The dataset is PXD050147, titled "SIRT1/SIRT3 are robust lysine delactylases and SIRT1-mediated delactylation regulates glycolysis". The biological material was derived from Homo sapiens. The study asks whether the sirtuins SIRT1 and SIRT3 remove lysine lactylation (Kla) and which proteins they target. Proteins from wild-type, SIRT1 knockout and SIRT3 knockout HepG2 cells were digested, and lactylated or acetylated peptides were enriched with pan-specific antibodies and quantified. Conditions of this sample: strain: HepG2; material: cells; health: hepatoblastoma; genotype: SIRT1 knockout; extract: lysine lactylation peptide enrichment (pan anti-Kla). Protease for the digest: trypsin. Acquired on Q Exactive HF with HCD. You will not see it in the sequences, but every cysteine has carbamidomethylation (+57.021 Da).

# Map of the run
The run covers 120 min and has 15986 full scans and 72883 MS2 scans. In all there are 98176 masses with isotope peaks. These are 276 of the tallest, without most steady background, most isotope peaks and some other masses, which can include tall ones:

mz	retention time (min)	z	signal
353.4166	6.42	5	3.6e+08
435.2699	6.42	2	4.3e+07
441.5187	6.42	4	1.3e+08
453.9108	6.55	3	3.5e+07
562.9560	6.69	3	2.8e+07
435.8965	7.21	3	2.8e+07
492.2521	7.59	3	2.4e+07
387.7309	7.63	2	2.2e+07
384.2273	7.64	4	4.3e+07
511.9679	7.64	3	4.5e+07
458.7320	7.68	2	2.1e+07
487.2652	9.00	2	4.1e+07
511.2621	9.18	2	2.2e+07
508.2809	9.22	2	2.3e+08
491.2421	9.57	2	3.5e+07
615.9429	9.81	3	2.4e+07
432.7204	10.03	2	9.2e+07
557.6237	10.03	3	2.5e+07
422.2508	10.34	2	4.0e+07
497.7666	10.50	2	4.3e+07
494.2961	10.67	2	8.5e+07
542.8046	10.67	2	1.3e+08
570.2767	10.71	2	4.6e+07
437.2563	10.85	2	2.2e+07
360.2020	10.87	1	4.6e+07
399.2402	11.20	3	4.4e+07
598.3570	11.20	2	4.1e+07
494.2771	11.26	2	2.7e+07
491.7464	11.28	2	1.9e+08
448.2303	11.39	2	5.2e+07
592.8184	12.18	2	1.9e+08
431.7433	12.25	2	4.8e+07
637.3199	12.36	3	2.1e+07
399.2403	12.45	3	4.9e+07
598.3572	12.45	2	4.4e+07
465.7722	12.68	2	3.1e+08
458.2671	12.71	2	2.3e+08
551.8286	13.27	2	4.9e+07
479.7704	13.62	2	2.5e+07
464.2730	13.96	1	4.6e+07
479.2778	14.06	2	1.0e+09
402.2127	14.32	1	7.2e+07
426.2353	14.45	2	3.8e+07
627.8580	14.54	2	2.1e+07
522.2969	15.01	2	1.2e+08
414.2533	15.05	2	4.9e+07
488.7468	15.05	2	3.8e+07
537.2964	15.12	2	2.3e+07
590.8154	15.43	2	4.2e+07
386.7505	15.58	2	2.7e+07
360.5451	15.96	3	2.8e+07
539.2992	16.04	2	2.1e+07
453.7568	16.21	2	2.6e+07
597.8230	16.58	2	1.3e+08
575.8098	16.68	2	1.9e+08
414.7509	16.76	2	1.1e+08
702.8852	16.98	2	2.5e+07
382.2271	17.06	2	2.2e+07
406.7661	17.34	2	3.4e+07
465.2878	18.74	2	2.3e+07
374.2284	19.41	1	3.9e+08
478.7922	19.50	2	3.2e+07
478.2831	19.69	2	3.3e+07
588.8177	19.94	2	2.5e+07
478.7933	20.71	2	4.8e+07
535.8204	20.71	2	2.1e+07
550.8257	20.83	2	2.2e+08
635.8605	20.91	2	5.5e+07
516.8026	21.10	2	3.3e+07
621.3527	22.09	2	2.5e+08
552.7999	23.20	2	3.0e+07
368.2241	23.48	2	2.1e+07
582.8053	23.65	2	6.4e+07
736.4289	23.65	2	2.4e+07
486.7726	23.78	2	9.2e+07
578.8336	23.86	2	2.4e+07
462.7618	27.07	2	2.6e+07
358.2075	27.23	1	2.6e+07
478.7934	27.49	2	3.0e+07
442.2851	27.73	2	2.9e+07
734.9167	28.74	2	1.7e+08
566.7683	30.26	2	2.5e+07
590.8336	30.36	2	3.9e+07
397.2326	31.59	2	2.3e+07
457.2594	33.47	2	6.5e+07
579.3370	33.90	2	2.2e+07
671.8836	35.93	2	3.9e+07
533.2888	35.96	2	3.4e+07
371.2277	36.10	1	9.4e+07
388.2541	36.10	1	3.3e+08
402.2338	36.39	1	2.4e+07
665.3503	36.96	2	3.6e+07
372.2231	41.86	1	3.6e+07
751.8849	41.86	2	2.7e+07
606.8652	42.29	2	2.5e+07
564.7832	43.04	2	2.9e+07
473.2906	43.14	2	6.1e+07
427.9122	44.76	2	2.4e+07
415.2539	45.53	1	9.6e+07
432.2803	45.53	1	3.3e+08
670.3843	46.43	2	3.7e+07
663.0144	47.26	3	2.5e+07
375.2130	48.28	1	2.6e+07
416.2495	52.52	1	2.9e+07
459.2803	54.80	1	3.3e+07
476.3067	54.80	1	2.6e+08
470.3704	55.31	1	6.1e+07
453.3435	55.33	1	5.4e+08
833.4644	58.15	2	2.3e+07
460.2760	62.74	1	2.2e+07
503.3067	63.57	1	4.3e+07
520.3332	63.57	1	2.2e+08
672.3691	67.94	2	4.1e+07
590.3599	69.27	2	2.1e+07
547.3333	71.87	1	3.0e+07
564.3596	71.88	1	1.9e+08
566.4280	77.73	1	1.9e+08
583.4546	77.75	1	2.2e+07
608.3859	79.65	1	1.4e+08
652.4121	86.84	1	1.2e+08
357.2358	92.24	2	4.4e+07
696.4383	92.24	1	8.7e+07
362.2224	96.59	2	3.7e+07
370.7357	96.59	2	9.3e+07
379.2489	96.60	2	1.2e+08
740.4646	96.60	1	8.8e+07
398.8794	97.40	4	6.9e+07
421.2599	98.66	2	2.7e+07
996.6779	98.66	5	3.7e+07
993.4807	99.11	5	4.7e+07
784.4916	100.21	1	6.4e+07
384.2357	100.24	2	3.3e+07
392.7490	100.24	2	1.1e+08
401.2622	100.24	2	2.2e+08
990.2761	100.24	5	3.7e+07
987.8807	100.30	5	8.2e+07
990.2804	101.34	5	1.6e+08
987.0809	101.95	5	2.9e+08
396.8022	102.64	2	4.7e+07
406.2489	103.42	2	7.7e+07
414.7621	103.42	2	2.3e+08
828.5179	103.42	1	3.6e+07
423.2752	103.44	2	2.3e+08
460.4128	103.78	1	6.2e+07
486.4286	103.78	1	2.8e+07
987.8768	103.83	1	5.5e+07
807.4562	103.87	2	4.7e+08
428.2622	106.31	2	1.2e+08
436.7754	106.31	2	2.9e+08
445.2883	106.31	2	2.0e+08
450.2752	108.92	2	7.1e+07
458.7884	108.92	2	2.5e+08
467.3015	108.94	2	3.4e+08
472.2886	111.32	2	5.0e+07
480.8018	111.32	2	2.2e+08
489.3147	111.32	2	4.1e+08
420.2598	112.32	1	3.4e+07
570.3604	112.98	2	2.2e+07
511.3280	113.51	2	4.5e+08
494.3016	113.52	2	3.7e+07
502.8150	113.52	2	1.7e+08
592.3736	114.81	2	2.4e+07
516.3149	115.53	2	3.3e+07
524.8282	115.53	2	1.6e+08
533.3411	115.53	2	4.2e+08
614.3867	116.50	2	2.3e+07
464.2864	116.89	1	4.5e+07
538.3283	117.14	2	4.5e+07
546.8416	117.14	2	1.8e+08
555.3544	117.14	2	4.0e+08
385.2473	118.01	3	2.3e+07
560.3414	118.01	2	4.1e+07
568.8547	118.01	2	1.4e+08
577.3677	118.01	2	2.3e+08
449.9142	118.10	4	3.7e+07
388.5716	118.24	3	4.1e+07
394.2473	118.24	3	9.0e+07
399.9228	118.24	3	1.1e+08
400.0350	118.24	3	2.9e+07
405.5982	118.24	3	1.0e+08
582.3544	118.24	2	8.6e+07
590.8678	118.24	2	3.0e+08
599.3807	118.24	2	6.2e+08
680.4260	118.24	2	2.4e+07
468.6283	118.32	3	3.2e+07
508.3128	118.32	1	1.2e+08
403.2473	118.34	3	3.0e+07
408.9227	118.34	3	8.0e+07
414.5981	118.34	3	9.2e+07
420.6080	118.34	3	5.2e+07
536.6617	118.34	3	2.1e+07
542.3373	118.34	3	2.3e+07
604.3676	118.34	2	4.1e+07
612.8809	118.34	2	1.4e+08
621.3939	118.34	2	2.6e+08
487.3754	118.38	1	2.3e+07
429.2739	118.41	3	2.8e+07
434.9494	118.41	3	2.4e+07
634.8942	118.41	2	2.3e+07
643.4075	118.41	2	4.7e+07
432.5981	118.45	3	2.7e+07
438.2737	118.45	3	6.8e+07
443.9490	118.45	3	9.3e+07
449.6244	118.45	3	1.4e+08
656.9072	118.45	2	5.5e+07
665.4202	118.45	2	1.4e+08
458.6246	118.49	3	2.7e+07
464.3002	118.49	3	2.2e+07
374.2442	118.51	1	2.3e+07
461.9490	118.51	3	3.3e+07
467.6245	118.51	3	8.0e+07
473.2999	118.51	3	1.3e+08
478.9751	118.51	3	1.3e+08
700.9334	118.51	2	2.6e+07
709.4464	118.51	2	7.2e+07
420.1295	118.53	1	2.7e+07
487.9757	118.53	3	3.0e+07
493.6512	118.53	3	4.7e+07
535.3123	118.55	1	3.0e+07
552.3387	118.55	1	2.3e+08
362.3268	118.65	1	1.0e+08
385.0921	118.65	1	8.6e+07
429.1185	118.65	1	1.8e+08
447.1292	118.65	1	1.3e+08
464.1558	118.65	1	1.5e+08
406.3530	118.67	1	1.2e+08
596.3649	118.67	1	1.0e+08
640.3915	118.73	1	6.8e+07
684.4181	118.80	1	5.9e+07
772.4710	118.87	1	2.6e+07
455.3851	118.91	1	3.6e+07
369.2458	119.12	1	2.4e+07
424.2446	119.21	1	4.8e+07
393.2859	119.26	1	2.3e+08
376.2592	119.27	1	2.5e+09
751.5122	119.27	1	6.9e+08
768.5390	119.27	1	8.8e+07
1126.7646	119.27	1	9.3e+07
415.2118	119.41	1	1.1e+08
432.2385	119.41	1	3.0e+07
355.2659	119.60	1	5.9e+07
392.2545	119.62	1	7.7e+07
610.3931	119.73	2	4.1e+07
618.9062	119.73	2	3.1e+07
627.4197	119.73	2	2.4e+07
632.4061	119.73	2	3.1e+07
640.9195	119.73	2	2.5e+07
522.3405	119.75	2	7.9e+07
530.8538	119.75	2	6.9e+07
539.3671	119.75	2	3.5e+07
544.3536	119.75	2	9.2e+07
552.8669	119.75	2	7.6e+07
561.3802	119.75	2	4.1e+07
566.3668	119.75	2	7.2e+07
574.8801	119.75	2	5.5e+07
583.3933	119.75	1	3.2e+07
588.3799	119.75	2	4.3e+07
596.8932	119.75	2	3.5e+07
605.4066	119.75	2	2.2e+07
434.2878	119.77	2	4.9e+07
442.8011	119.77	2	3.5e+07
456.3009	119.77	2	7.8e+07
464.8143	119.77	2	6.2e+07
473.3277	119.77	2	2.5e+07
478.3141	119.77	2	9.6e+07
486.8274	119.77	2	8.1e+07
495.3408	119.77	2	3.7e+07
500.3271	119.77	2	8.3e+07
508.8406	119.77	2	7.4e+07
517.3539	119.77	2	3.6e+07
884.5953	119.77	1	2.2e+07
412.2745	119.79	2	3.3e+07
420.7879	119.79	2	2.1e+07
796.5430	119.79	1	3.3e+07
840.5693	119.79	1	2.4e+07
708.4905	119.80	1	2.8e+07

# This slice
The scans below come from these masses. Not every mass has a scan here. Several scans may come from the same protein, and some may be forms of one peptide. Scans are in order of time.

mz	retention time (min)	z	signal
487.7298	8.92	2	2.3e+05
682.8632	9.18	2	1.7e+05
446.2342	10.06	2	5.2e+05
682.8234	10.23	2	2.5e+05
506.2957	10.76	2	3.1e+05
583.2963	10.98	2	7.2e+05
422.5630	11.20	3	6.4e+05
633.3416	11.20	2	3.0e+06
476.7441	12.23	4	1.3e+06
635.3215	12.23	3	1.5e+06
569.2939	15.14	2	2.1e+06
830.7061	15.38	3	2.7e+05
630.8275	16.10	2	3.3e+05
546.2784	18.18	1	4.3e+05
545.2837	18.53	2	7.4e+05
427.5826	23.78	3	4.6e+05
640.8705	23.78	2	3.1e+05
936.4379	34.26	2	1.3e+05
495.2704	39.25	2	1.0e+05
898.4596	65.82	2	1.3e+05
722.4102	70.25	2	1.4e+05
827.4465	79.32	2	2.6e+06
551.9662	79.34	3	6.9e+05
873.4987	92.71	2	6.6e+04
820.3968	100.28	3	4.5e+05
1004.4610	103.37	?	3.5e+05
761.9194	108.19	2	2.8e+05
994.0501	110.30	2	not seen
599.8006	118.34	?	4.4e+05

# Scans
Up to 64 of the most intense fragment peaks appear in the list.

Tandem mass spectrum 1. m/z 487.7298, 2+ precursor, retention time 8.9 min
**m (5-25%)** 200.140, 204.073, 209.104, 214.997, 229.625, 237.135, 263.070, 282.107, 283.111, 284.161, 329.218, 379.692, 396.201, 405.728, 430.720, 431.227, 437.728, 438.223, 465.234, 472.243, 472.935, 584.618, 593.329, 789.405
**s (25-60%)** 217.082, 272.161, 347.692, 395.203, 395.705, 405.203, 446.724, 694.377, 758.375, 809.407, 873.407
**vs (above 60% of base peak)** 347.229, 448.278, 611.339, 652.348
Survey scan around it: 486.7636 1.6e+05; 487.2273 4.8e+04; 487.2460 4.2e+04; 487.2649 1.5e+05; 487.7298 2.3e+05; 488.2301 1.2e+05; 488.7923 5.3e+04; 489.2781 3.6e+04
Sequences that fit:
#1 TDM[+15.9949]YTK[+72.0211]K - likely
#2 TDM[+15.9949]YTKK[+72.0211] - long shot
Identified fragments for the leading candidate: {"y2": 347.229, "y3": 448.278, "y4": 611.339, "y5": 758.375, "y5^2+": 379.692, "y6": 873.407, "b2": 217.082, "y2-H2O": 329.218, "y4-H2O": 593.329, "y5-CH4SO": 694.377, "y5-CH4SO^2+": 347.692, "y6-CH4SO": 809.407, "internal-YTK[+72.0211]": 465.234}

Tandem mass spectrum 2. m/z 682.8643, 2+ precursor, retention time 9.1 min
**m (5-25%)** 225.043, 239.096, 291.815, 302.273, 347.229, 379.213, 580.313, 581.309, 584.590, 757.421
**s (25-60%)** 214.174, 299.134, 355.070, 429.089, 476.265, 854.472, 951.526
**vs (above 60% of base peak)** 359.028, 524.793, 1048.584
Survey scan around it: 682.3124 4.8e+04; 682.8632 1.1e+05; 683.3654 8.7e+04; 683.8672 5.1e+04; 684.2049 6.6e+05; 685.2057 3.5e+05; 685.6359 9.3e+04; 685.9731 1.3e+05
Sequences that fit:
#1 STQPPPHSSVK[+72.0211]K - long shot
#2 STQPPPHSSVKK[+72.0211] - long shot
Identified fragments for the leading candidate: {"y2": 347.229, "y6": 757.421, "y6^2+": 379.213, "y7": 854.472, "y8": 951.526, "y8^2+": 476.265, "y9": 1048.584, "y9^2+": 524.793, "y10-NH3^2+": 580.313, "b3-H2O": 299.134}

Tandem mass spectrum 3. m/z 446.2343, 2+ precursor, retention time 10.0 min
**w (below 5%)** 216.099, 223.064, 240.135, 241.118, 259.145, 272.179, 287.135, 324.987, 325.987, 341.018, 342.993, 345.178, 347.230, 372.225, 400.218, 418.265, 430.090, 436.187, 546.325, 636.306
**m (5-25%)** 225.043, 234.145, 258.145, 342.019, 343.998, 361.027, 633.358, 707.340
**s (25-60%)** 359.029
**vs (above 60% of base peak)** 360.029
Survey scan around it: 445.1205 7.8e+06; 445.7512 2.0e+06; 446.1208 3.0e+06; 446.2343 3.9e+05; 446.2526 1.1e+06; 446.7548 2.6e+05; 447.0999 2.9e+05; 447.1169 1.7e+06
Sequences that fit:
#1 ALAK[+72.0211]CEK - toss-up
Identified fragments: {"y3": 436.187, "y4": 636.306, "y5": 707.340, "y2-H2O": 258.145}

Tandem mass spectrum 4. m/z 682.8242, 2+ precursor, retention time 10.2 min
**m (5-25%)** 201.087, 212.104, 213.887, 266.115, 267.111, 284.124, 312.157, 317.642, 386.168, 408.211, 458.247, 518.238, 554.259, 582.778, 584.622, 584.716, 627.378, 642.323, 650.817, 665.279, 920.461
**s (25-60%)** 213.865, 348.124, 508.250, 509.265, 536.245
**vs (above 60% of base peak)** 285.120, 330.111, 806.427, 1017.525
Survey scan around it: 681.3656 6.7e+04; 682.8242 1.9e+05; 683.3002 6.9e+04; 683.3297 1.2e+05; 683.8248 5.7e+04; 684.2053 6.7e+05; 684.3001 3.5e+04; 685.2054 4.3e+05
Sequences that fit:
#1 EAM[+15.9949]PNPK[+72.0211]TSSSK - very likely
Identified fragments: {"y4": 408.211, "y5": 509.265, "y7": 806.427, "y8": 920.461, "y9": 1017.525, "y10^2+": 582.778, "b2": 201.087, "b3": 348.124, "b3-CH4SO": 284.124, "b3-H2O": 330.111, "internal-PN": 212.104}

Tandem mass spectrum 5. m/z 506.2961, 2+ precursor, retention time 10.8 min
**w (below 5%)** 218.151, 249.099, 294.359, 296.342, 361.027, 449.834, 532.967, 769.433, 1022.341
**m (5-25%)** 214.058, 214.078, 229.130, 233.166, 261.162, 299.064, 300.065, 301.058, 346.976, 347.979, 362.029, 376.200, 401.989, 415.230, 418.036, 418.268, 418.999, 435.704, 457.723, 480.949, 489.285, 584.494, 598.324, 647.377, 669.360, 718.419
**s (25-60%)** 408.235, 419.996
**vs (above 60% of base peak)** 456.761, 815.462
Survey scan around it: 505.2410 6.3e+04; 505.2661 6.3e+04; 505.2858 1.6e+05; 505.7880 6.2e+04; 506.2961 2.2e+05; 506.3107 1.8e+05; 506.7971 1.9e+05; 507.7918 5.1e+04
Sequences that fit:
#1 VPPATQK[+72.0211]AK - very likely
Identified fragments: {"y2": 218.151, "y3": 418.268, "y5": 647.377, "y6": 718.419, "y7": 815.462, "y7^2+": 408.235, "y8^2+": 456.761, "internal-PATQK[+72.0211]": 598.324, "internal-PATQK[+72.0211]A": 669.360}

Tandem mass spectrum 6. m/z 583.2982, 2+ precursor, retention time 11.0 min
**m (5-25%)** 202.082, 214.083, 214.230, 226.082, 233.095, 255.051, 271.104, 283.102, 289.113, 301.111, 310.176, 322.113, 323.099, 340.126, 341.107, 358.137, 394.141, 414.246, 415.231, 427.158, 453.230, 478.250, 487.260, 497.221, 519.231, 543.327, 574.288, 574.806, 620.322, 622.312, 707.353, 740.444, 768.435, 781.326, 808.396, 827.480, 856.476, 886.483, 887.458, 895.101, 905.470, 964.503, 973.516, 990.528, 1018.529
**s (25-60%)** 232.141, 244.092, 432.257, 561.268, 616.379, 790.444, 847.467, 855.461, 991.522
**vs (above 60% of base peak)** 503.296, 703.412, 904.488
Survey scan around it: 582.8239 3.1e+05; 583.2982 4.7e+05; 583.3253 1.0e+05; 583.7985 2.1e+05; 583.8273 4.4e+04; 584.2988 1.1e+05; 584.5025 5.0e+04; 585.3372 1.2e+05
Sequences that fit:
#1 SSSGGSSLAK[+72.0211]GR - very likely
Identified fragments: {"y2": 232.141, "y3": 432.257, "y4": 503.296, "y5": 616.379, "y6": 703.412, "y7": 790.444, "y8": 847.467, "y9": 904.488, "y10": 991.522, "y3-H2O": 414.246, "y3-NH3": 415.231, "y9-H2O": 886.483, "y9-NH3": 887.458, "y10-H2O": 973.516, "y10-H2O^2+": 487.260, "b3-H2O": 244.092, "b4-H2O": 301.111, "b5-H2O": 358.137, "parent-H2O^2+": 574.288, "internal-SGG": 202.082, "internal-SSGG": 289.113}

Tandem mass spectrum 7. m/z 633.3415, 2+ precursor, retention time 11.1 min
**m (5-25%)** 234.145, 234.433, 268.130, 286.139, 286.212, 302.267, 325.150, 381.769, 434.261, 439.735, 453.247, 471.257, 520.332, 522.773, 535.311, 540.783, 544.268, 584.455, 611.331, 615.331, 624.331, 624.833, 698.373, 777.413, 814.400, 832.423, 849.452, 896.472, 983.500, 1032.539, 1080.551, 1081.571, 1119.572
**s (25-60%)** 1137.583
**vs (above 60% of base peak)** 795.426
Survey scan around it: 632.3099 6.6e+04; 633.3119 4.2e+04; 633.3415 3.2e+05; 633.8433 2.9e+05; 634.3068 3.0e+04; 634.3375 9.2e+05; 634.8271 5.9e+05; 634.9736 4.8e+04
Sequences that fit:
#1 KGPSTPYTK[+72.0211]SK - likely
Identified fragments: {"y2": 234.145, "y3": 434.261, "y4": 535.311, "y5": 698.373, "y6": 795.426, "y7": 896.472, "y8": 983.500, "y9": 1080.551, "y9^2+": 540.783, "y10": 1137.583, "b5": 471.257, "b8": 832.423, "b9": 1032.539, "b10": 1119.572, "y6-H2O": 777.413, "y7-H2O^2+": 439.735, "b5-H2O": 453.247, "parent-H2O^2+": 624.331, "parent-NH3^2+": 624.833, "internal-PST-H2O": 268.130, "internal-PST": 286.139}

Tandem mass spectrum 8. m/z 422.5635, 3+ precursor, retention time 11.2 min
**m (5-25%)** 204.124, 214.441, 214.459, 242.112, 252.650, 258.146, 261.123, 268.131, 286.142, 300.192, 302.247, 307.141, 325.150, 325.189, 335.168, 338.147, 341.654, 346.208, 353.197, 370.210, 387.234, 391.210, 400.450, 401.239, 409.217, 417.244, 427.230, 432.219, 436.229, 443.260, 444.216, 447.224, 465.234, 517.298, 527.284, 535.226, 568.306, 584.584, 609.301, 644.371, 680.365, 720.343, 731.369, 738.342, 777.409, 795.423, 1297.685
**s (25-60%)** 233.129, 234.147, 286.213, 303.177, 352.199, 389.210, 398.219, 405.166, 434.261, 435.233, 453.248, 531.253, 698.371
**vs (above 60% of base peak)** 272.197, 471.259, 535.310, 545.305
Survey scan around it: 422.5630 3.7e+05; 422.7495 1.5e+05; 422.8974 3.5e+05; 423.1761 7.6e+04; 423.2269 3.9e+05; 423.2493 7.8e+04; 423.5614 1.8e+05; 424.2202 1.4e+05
Sequences that fit:
#1 KGPSTPYTK[+72.0211]SK - likely
Identified fragments: {"y2": 234.147, "y3": 434.261, "y4": 535.310, "y5": 698.371, "y6": 795.423, "y6^2+": 398.219, "b4": 370.210, "b5": 471.259, "b6": 568.306, "b7": 731.369, "y4-H2O": 517.298, "y5-H2O": 680.365, "y6-H2O": 777.409, "y6-H2O^2+": 389.210, "b4-H2O": 352.199, "b5-H2O": 453.248, "a5": 443.260, "internal-PY-CO": 233.129, "internal-GPS": 242.112, "internal-PY": 261.123, "internal-PST-H2O": 268.131, "internal-PST": 286.142, "internal-YTK[+72.0211]-H2O": 447.224, "internal-YTK[+72.0211]": 465.234}

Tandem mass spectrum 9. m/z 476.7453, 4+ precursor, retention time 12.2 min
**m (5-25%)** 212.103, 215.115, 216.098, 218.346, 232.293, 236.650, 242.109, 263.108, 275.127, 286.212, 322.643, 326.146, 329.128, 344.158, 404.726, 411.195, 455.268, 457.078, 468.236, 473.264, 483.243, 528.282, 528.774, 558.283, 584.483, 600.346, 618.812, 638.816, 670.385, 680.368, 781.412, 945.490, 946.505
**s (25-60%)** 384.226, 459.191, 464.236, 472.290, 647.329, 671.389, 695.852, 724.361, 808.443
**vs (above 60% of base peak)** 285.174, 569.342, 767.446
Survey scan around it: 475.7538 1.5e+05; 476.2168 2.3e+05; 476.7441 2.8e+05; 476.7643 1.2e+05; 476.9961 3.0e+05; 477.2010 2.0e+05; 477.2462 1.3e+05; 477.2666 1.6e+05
Sequences that fit:
#1 AGSQLGPGYQHHAQPK[+72.0211]R - very likely
Identified fragments: {"y3": 472.290, "y3^2+": 236.650, "y4": 600.346, "y5": 671.389, "y6": 808.443, "y6^2+": 404.726, "y7": 945.490, "y9^2+": 618.812, "y10^2+": 647.329, "y11^2+": 695.852, "y11^3+": 464.236, "y12^2+": 724.361, "y12^3+": 483.243, "b3": 216.098, "b4": 344.158, "y3-NH3": 455.268, "y8-NH3^2+": 528.774, "y10-NH3^2+": 638.816, "b4-H2O": 326.146, "internal-GPG": 212.103, "internal-HH": 275.127}

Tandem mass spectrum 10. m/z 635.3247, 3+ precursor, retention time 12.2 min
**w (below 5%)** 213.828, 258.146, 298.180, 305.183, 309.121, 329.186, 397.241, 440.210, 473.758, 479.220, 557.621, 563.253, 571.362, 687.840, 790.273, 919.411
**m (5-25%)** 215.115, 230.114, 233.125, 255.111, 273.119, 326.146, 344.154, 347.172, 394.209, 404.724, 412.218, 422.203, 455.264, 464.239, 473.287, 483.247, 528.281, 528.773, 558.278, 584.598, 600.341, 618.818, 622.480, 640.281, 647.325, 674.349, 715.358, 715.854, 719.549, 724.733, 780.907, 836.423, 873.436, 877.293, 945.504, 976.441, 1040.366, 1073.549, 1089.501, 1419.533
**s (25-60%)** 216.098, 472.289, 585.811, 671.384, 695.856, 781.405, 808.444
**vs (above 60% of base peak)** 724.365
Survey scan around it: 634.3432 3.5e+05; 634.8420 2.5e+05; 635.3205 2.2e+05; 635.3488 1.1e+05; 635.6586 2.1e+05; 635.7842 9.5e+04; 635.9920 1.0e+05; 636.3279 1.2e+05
The same neutral mass as scan 9, in a different charge state and at about the same time. The peaks in common include scan 9's y5, y6, y6^2+, y7, y9^2+, y10^2+, y11^2+ and y12^2+.
Sequences that fit:
#1 AGSQLGPGYQHHAQPK[+72.0211]R - very likely
Identified fragments: {"y3": 472.289, "y4": 600.341, "y5": 671.384, "y6": 808.444, "y6^2+": 404.724, "y7": 945.504, "y8": 1073.549, "y9^2+": 618.818, "y10^2+": 647.325, "y11^2+": 695.856, "y12^2+": 724.365, "y13^2+": 780.907, "b3": 216.098, "b4": 344.154, "y3-NH3": 455.264, "y8-NH3^2+": 528.773, "y12-NH3^2+": 715.854, "y14-NH3^2+": 836.423, "b4-H2O": 326.146, "b5-NH3": 440.210, "internal-GSQ-H2O": 255.111, "internal-GSQ": 273.119, "y13^2+ iso1": 781.405}

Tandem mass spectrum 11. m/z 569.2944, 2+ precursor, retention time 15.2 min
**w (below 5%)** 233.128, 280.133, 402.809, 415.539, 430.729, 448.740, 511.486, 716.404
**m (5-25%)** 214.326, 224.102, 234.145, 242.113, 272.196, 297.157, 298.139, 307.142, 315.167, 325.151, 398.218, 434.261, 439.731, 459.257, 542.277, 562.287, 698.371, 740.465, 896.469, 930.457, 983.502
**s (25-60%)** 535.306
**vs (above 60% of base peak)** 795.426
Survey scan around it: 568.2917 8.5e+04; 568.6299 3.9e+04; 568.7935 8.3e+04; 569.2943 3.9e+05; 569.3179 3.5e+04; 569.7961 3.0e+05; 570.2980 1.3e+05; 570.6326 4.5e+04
Sequences that fit:
#1 GPSTPYTK[+72.0211]SK - likely
Identified fragments: {"y2": 234.145, "y3": 434.261, "y4": 535.306, "y5": 698.371, "y6": 795.426, "y6^2+": 398.218, "y7": 896.469, "y7^2+": 448.740, "y8": 983.502, "b3": 242.113, "y7-H2O^2+": 439.731, "b3-H2O": 224.102, "b4-H2O": 325.151, "internal-PYTK[+72.0211]": 562.287}

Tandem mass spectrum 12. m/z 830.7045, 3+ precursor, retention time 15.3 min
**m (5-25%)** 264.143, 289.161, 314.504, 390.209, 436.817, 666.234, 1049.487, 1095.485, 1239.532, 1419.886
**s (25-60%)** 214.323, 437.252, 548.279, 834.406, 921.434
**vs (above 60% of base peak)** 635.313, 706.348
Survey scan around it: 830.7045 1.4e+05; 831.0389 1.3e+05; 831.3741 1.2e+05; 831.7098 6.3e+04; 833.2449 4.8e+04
Sequences that fit:
#1 VK[+72.0211]HLDGEEDGSSDQSQASGTTGGR - toss-up
Identified fragments: {"y3": 289.161, "y4": 390.209, "y6": 548.279, "y7": 635.313, "y8": 706.348, "y9": 834.406, "y10": 921.434, "y11": 1049.487, "b3": 437.252, "b9": 1095.485, "b11": 1239.532}

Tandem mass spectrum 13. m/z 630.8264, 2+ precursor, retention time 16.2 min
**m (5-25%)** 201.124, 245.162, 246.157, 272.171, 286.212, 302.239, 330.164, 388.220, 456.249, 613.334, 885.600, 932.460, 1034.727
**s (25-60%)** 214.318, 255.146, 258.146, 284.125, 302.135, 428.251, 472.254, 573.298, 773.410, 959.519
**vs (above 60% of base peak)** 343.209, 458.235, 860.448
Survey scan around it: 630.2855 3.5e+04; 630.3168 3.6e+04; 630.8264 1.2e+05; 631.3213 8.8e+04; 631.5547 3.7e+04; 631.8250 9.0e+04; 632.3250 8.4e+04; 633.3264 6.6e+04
Sequences that fit:
#1 ATEVSK[+72.0211]TPEAR - very likely
Identified fragments: {"y2": 246.157, "y4": 472.254, "y5": 573.298, "y6": 773.410, "y7": 860.448, "y8": 959.519, "b3": 302.135, "b3-H2O": 284.125, "internal-TEV": 330.164}

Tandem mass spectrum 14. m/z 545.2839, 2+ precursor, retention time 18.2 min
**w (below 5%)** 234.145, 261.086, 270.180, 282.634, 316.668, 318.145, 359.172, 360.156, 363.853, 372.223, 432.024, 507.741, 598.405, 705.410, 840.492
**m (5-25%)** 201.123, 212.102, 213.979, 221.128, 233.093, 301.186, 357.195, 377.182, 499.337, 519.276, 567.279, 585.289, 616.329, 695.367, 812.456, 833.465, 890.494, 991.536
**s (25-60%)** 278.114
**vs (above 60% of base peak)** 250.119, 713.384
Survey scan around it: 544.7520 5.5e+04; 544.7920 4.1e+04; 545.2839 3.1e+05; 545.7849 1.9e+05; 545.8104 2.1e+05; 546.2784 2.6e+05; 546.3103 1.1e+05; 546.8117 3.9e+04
Sequences that fit:
#1 NYVPPK[+72.0211]GDK - likely
Identified fragments: {"y4": 519.276, "y5": 616.329, "y6": 713.384, "y6^2+": 357.195, "y7": 812.456, "b2": 278.114, "b3": 377.182, "y6-H2O": 695.367, "b2-NH3": 261.086, "b3-H2O": 359.172, "b3-NH3": 360.156, "a2": 250.119, "internal-PPK[+72.0211]GD": 567.279}

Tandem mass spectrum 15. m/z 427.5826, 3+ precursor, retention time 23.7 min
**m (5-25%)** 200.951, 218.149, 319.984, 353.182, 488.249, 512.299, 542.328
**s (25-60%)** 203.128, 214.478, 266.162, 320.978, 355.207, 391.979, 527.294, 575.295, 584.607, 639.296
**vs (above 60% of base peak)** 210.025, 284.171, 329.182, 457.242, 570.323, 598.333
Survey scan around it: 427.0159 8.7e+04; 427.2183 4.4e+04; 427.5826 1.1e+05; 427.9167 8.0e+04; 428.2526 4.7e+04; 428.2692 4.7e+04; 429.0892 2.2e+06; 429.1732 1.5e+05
Sequences that fit:
#1 K[+72.0211]QQLLATAAHK - very likely
Identified fragments: {"y2": 284.171, "y3": 355.207, "y5": 527.294, "y6": 598.333, "b2": 329.182, "b3": 457.242, "b4": 570.323, "y2-H2O": 266.162, "a4": 542.328}

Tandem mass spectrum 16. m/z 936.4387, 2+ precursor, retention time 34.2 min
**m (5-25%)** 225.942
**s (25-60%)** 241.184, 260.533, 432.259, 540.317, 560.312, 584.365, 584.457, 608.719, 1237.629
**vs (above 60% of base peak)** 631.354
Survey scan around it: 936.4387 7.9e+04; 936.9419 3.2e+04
Sequences that fit:
#1 TTDDTTTDNYIAQGK[+72.0211]R - toss-up
Identified fragments: {"y3": 432.259, "y4": 560.312, "y5": 631.354, "y10": 1237.629}

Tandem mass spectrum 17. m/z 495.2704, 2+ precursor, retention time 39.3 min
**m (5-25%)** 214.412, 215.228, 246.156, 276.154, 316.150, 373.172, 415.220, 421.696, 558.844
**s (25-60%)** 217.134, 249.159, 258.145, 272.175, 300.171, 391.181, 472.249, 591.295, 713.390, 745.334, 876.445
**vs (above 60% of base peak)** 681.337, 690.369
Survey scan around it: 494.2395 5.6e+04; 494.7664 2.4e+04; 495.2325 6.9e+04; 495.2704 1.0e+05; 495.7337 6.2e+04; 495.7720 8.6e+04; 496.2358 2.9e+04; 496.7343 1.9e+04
Sequences that fit:
#1 LWVK[+72.0211]DEK - very likely
Identified fragments: {"y2": 276.154, "y3": 391.181, "y4": 591.295, "y5": 690.369, "y6": 876.445, "b2": 300.171, "y2-H2O": 258.145, "y3-H2O": 373.172, "a2": 272.175, "internal-K[+72.0211]D": 316.150, "internal-VK[+72.0211]D": 415.220}

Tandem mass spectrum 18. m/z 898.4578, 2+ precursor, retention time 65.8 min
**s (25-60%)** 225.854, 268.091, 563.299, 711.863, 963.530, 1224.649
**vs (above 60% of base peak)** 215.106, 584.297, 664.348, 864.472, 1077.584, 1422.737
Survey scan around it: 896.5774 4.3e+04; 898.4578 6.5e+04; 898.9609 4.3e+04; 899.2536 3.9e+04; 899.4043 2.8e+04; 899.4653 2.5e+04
Sequences that fit:
#1 STGGAPTFNVTVTK[+72.0211]TDK - long shot
Identified fragments: {"y4": 563.299, "y5": 664.348, "y7": 864.472, "y8": 963.530, "y9": 1077.584, "y10": 1224.649, "y12": 1422.737, "y12^2+": 711.863}

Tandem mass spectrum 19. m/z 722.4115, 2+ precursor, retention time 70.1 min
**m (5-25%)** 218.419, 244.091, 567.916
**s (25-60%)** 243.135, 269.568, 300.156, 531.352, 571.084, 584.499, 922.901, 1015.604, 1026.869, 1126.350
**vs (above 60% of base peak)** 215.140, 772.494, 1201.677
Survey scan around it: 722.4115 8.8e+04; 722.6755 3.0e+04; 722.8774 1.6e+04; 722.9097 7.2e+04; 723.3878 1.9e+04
Sequences that fit:
#1 IEGEGSVLQAK[+72.0211]LK - toss-up
Identified fragments: {"y4": 531.352, "y6": 772.494, "y11": 1201.677, "b2": 243.135, "b3": 300.156, "a2": 215.140, "internal-GEG": 244.091}

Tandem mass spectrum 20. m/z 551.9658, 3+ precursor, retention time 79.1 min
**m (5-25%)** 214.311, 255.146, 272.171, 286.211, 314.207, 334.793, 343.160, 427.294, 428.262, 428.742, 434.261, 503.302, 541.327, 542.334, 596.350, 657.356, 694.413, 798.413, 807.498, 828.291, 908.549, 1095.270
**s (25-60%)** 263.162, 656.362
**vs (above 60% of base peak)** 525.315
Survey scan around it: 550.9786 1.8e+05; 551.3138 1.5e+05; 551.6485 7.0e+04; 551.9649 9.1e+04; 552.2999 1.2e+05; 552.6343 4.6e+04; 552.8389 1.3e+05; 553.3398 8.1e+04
Sequences that fit:
#1 K[+72.0211]ILNDLSSDAPGVPR - very likely
Identified fragments: {"y2": 272.171, "y4": 428.262, "y5": 525.315, "y5^2+": 263.162, "y6": 596.350, "y8": 798.413, "b2": 314.207, "b3": 427.294, "b4": 541.327, "b5": 656.362, "b7^2+": 428.742, "y2-NH3": 255.146, "a2": 286.211, "internal-LND": 343.160}

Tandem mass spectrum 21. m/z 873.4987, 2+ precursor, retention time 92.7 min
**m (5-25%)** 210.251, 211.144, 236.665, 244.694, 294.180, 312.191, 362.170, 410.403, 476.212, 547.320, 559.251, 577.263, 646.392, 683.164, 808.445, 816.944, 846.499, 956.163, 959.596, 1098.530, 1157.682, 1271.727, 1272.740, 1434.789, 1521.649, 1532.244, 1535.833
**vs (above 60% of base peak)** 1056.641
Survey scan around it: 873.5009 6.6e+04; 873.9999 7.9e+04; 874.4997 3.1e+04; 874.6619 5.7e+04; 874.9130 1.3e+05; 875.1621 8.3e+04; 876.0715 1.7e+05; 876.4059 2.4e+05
Sequences that fit:
#1 IPTYNTPLK[+72.0211]VTSIAR - very likely
Identified fragments: {"y5": 547.320, "y6": 646.392, "y7": 846.499, "y8": 959.596, "y9": 1056.641, "y10": 1157.682, "y11": 1271.727, "y12": 1434.789, "y13": 1535.833, "y14^2+": 816.944, "b2": 211.144, "b3": 312.191, "y14-NH3^2+": 808.445, "b3-H2O": 294.180, "internal-PTY": 362.170, "internal-PTYN": 476.212, "internal-PTYNT": 577.263, "y11 iso1": 1272.740}

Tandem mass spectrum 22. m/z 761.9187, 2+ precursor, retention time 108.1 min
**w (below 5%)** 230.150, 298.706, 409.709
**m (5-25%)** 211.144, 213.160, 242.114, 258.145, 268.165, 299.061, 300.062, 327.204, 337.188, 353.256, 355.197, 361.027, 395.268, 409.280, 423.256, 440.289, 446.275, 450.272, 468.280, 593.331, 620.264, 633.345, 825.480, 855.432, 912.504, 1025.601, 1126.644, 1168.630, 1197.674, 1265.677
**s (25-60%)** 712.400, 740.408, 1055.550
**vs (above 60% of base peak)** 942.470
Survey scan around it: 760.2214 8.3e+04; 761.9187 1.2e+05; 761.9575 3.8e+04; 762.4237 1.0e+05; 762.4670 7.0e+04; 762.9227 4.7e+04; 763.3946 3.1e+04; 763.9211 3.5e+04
Sequences that fit:
#1 LSGPLISDFFAK[+72.0211]R - very likely
Identified fragments: {"y3": 446.275, "y4": 593.331, "y5": 740.408, "y6": 855.432, "y7": 942.470, "y8": 1055.550, "y9": 1168.630, "y10": 1265.677, "y10^2+": 633.345, "b3": 258.145, "b4": 355.197, "b5": 468.280, "b4-H2O": 337.188, "b5-H2O": 450.272, "a3": 230.150, "a4": 327.204, "a5": 440.289, "internal-PL": 211.144, "internal-SGP": 242.114, "internal-GPL": 268.165}

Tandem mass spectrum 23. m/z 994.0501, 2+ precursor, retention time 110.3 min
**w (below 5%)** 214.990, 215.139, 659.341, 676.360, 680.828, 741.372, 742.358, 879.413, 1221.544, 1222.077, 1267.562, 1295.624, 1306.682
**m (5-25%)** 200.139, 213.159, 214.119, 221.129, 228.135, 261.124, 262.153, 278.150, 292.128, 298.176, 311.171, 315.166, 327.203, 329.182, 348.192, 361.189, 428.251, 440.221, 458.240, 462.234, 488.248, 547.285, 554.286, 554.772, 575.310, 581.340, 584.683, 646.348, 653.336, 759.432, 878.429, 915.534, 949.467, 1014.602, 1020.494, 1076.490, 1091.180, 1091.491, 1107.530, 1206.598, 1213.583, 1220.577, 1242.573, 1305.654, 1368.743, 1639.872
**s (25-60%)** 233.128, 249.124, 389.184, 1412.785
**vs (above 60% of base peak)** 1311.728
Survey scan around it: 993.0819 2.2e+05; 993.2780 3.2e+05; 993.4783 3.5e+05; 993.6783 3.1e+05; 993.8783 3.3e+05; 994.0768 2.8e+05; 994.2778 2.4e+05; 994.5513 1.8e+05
Sequences that fit:
#1 TFVNITPAEVGVLVGK[+72.0211]DR - likely
Identified fragments: {"y4": 547.285, "y5": 646.348, "y6": 759.432, "y8": 915.534, "y9": 1014.602, "y12": 1311.728, "y13": 1412.785, "y15": 1639.872, "b2": 249.124, "b3": 348.192, "b4": 462.234, "b5": 575.310, "b6": 676.360, "b6-NH3": 659.341, "a2": 221.129, "internal-NI-CO": 200.139, "internal-VL": 213.159, "internal-VN": 214.119, "internal-IT": 215.139, "internal-NI": 228.135, "internal-NIT-H2O": 311.171, "internal-VNI": 327.203, "internal-NIT": 329.182, "internal-FVN": 361.189, "internal-VNIT": 428.251}

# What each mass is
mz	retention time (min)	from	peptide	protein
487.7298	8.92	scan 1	TDM[+15.9949]YTK[+72.0211]K (site uncertain)	SMARCC2
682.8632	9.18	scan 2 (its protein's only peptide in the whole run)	STQPPPHSSVK[+72.0211]K (only a guess)	AGFG2, if the peptide is right (rests on one peptide)
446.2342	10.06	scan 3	ALAK[+72.0211]CEK (only a guess)	KIF23, if the peptide is right
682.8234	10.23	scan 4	EAM[+15.9949]PNPK[+72.0211]TSSSK	KIF23
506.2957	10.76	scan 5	VPPATQK[+72.0211]AK	ST13P5 (or a close relative)
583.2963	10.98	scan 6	SSSGGSSLAK[+72.0211]GR	RECQL5
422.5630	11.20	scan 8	KGPSTPYTK[+72.0211]SK (uncertain)	SMARCC2, if the peptide is right
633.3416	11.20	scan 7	KGPSTPYTK[+72.0211]SK (uncertain)	SMARCC2, if the peptide is right
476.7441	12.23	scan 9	AGSQLGPGYQHHAQPK[+72.0211]R	KIF23
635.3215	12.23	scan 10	AGSQLGPGYQHHAQPK[+72.0211]R	KIF23
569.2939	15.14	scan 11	GPSTPYTK[+72.0211]SK (uncertain)	SMARCC2, if the peptide is right
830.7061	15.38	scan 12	VK[+72.0211]HLDGEEDGSSDQSQASGTTGGR (only a guess)	MAGED2, if the peptide is right
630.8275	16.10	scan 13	ATEVSK[+72.0211]TPEAR	MAGED2
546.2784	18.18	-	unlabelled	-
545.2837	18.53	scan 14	NYVPPK[+72.0211]GDK (uncertain)	HMGB2, if the peptide is right
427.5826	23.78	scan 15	K[+72.0211]QQLLATAAHK	RECQL5
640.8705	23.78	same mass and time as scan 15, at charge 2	K[+72.0211]QQLLATAAHK	RECQL5
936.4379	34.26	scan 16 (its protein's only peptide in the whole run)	TTDDTTTDNYIAQGK[+72.0211]R (only a guess)	TRMT1L, if the peptide is right (rests on one peptide)
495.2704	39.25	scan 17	LWVK[+72.0211]DEK	KIF23
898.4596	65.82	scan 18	STGGAPTFNVTVTK[+72.0211]TDK (only a guess)	PFN1, if the peptide is right
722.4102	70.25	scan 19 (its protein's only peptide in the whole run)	IEGEGSVLQAK[+72.0211]LK (only a guess)	MVP, if the peptide is right (rests on one peptide)
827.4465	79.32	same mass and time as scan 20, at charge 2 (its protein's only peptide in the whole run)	K[+72.0211]ILNDLSSDAPGVPR	CREB1 (rests on one peptide)
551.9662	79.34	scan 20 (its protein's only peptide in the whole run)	K[+72.0211]ILNDLSSDAPGVPR	CREB1 (rests on one peptide)
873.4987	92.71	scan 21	IPTYNTPLK[+72.0211]VTSIAR	KIF23
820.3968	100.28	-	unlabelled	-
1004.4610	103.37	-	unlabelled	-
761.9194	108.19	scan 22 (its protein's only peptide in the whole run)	LSGPLISDFFAK[+72.0211]R	CDKN1C (rests on one peptide)
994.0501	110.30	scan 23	TFVNITPAEVGVLVGK[+72.0211]DR (uncertain)	PFN1, if the peptide is right
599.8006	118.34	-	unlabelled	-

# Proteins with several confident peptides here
- Scans 4, 9, 10, 17 and 21: 4 peptides of Kinesin-like protein KIF23 (KIF23, Q02241). These scans cover residues 177-188, 644-650, 733-747 and 941-957 of its 960 residues. Scan 3 may belong here too.
- Scans 6 and 15: 2 peptides of ATP-dependent DNA helicase Q5 (RECQL5, O94762). These scans cover residues 734-745 and 749-759 of its 991 residues.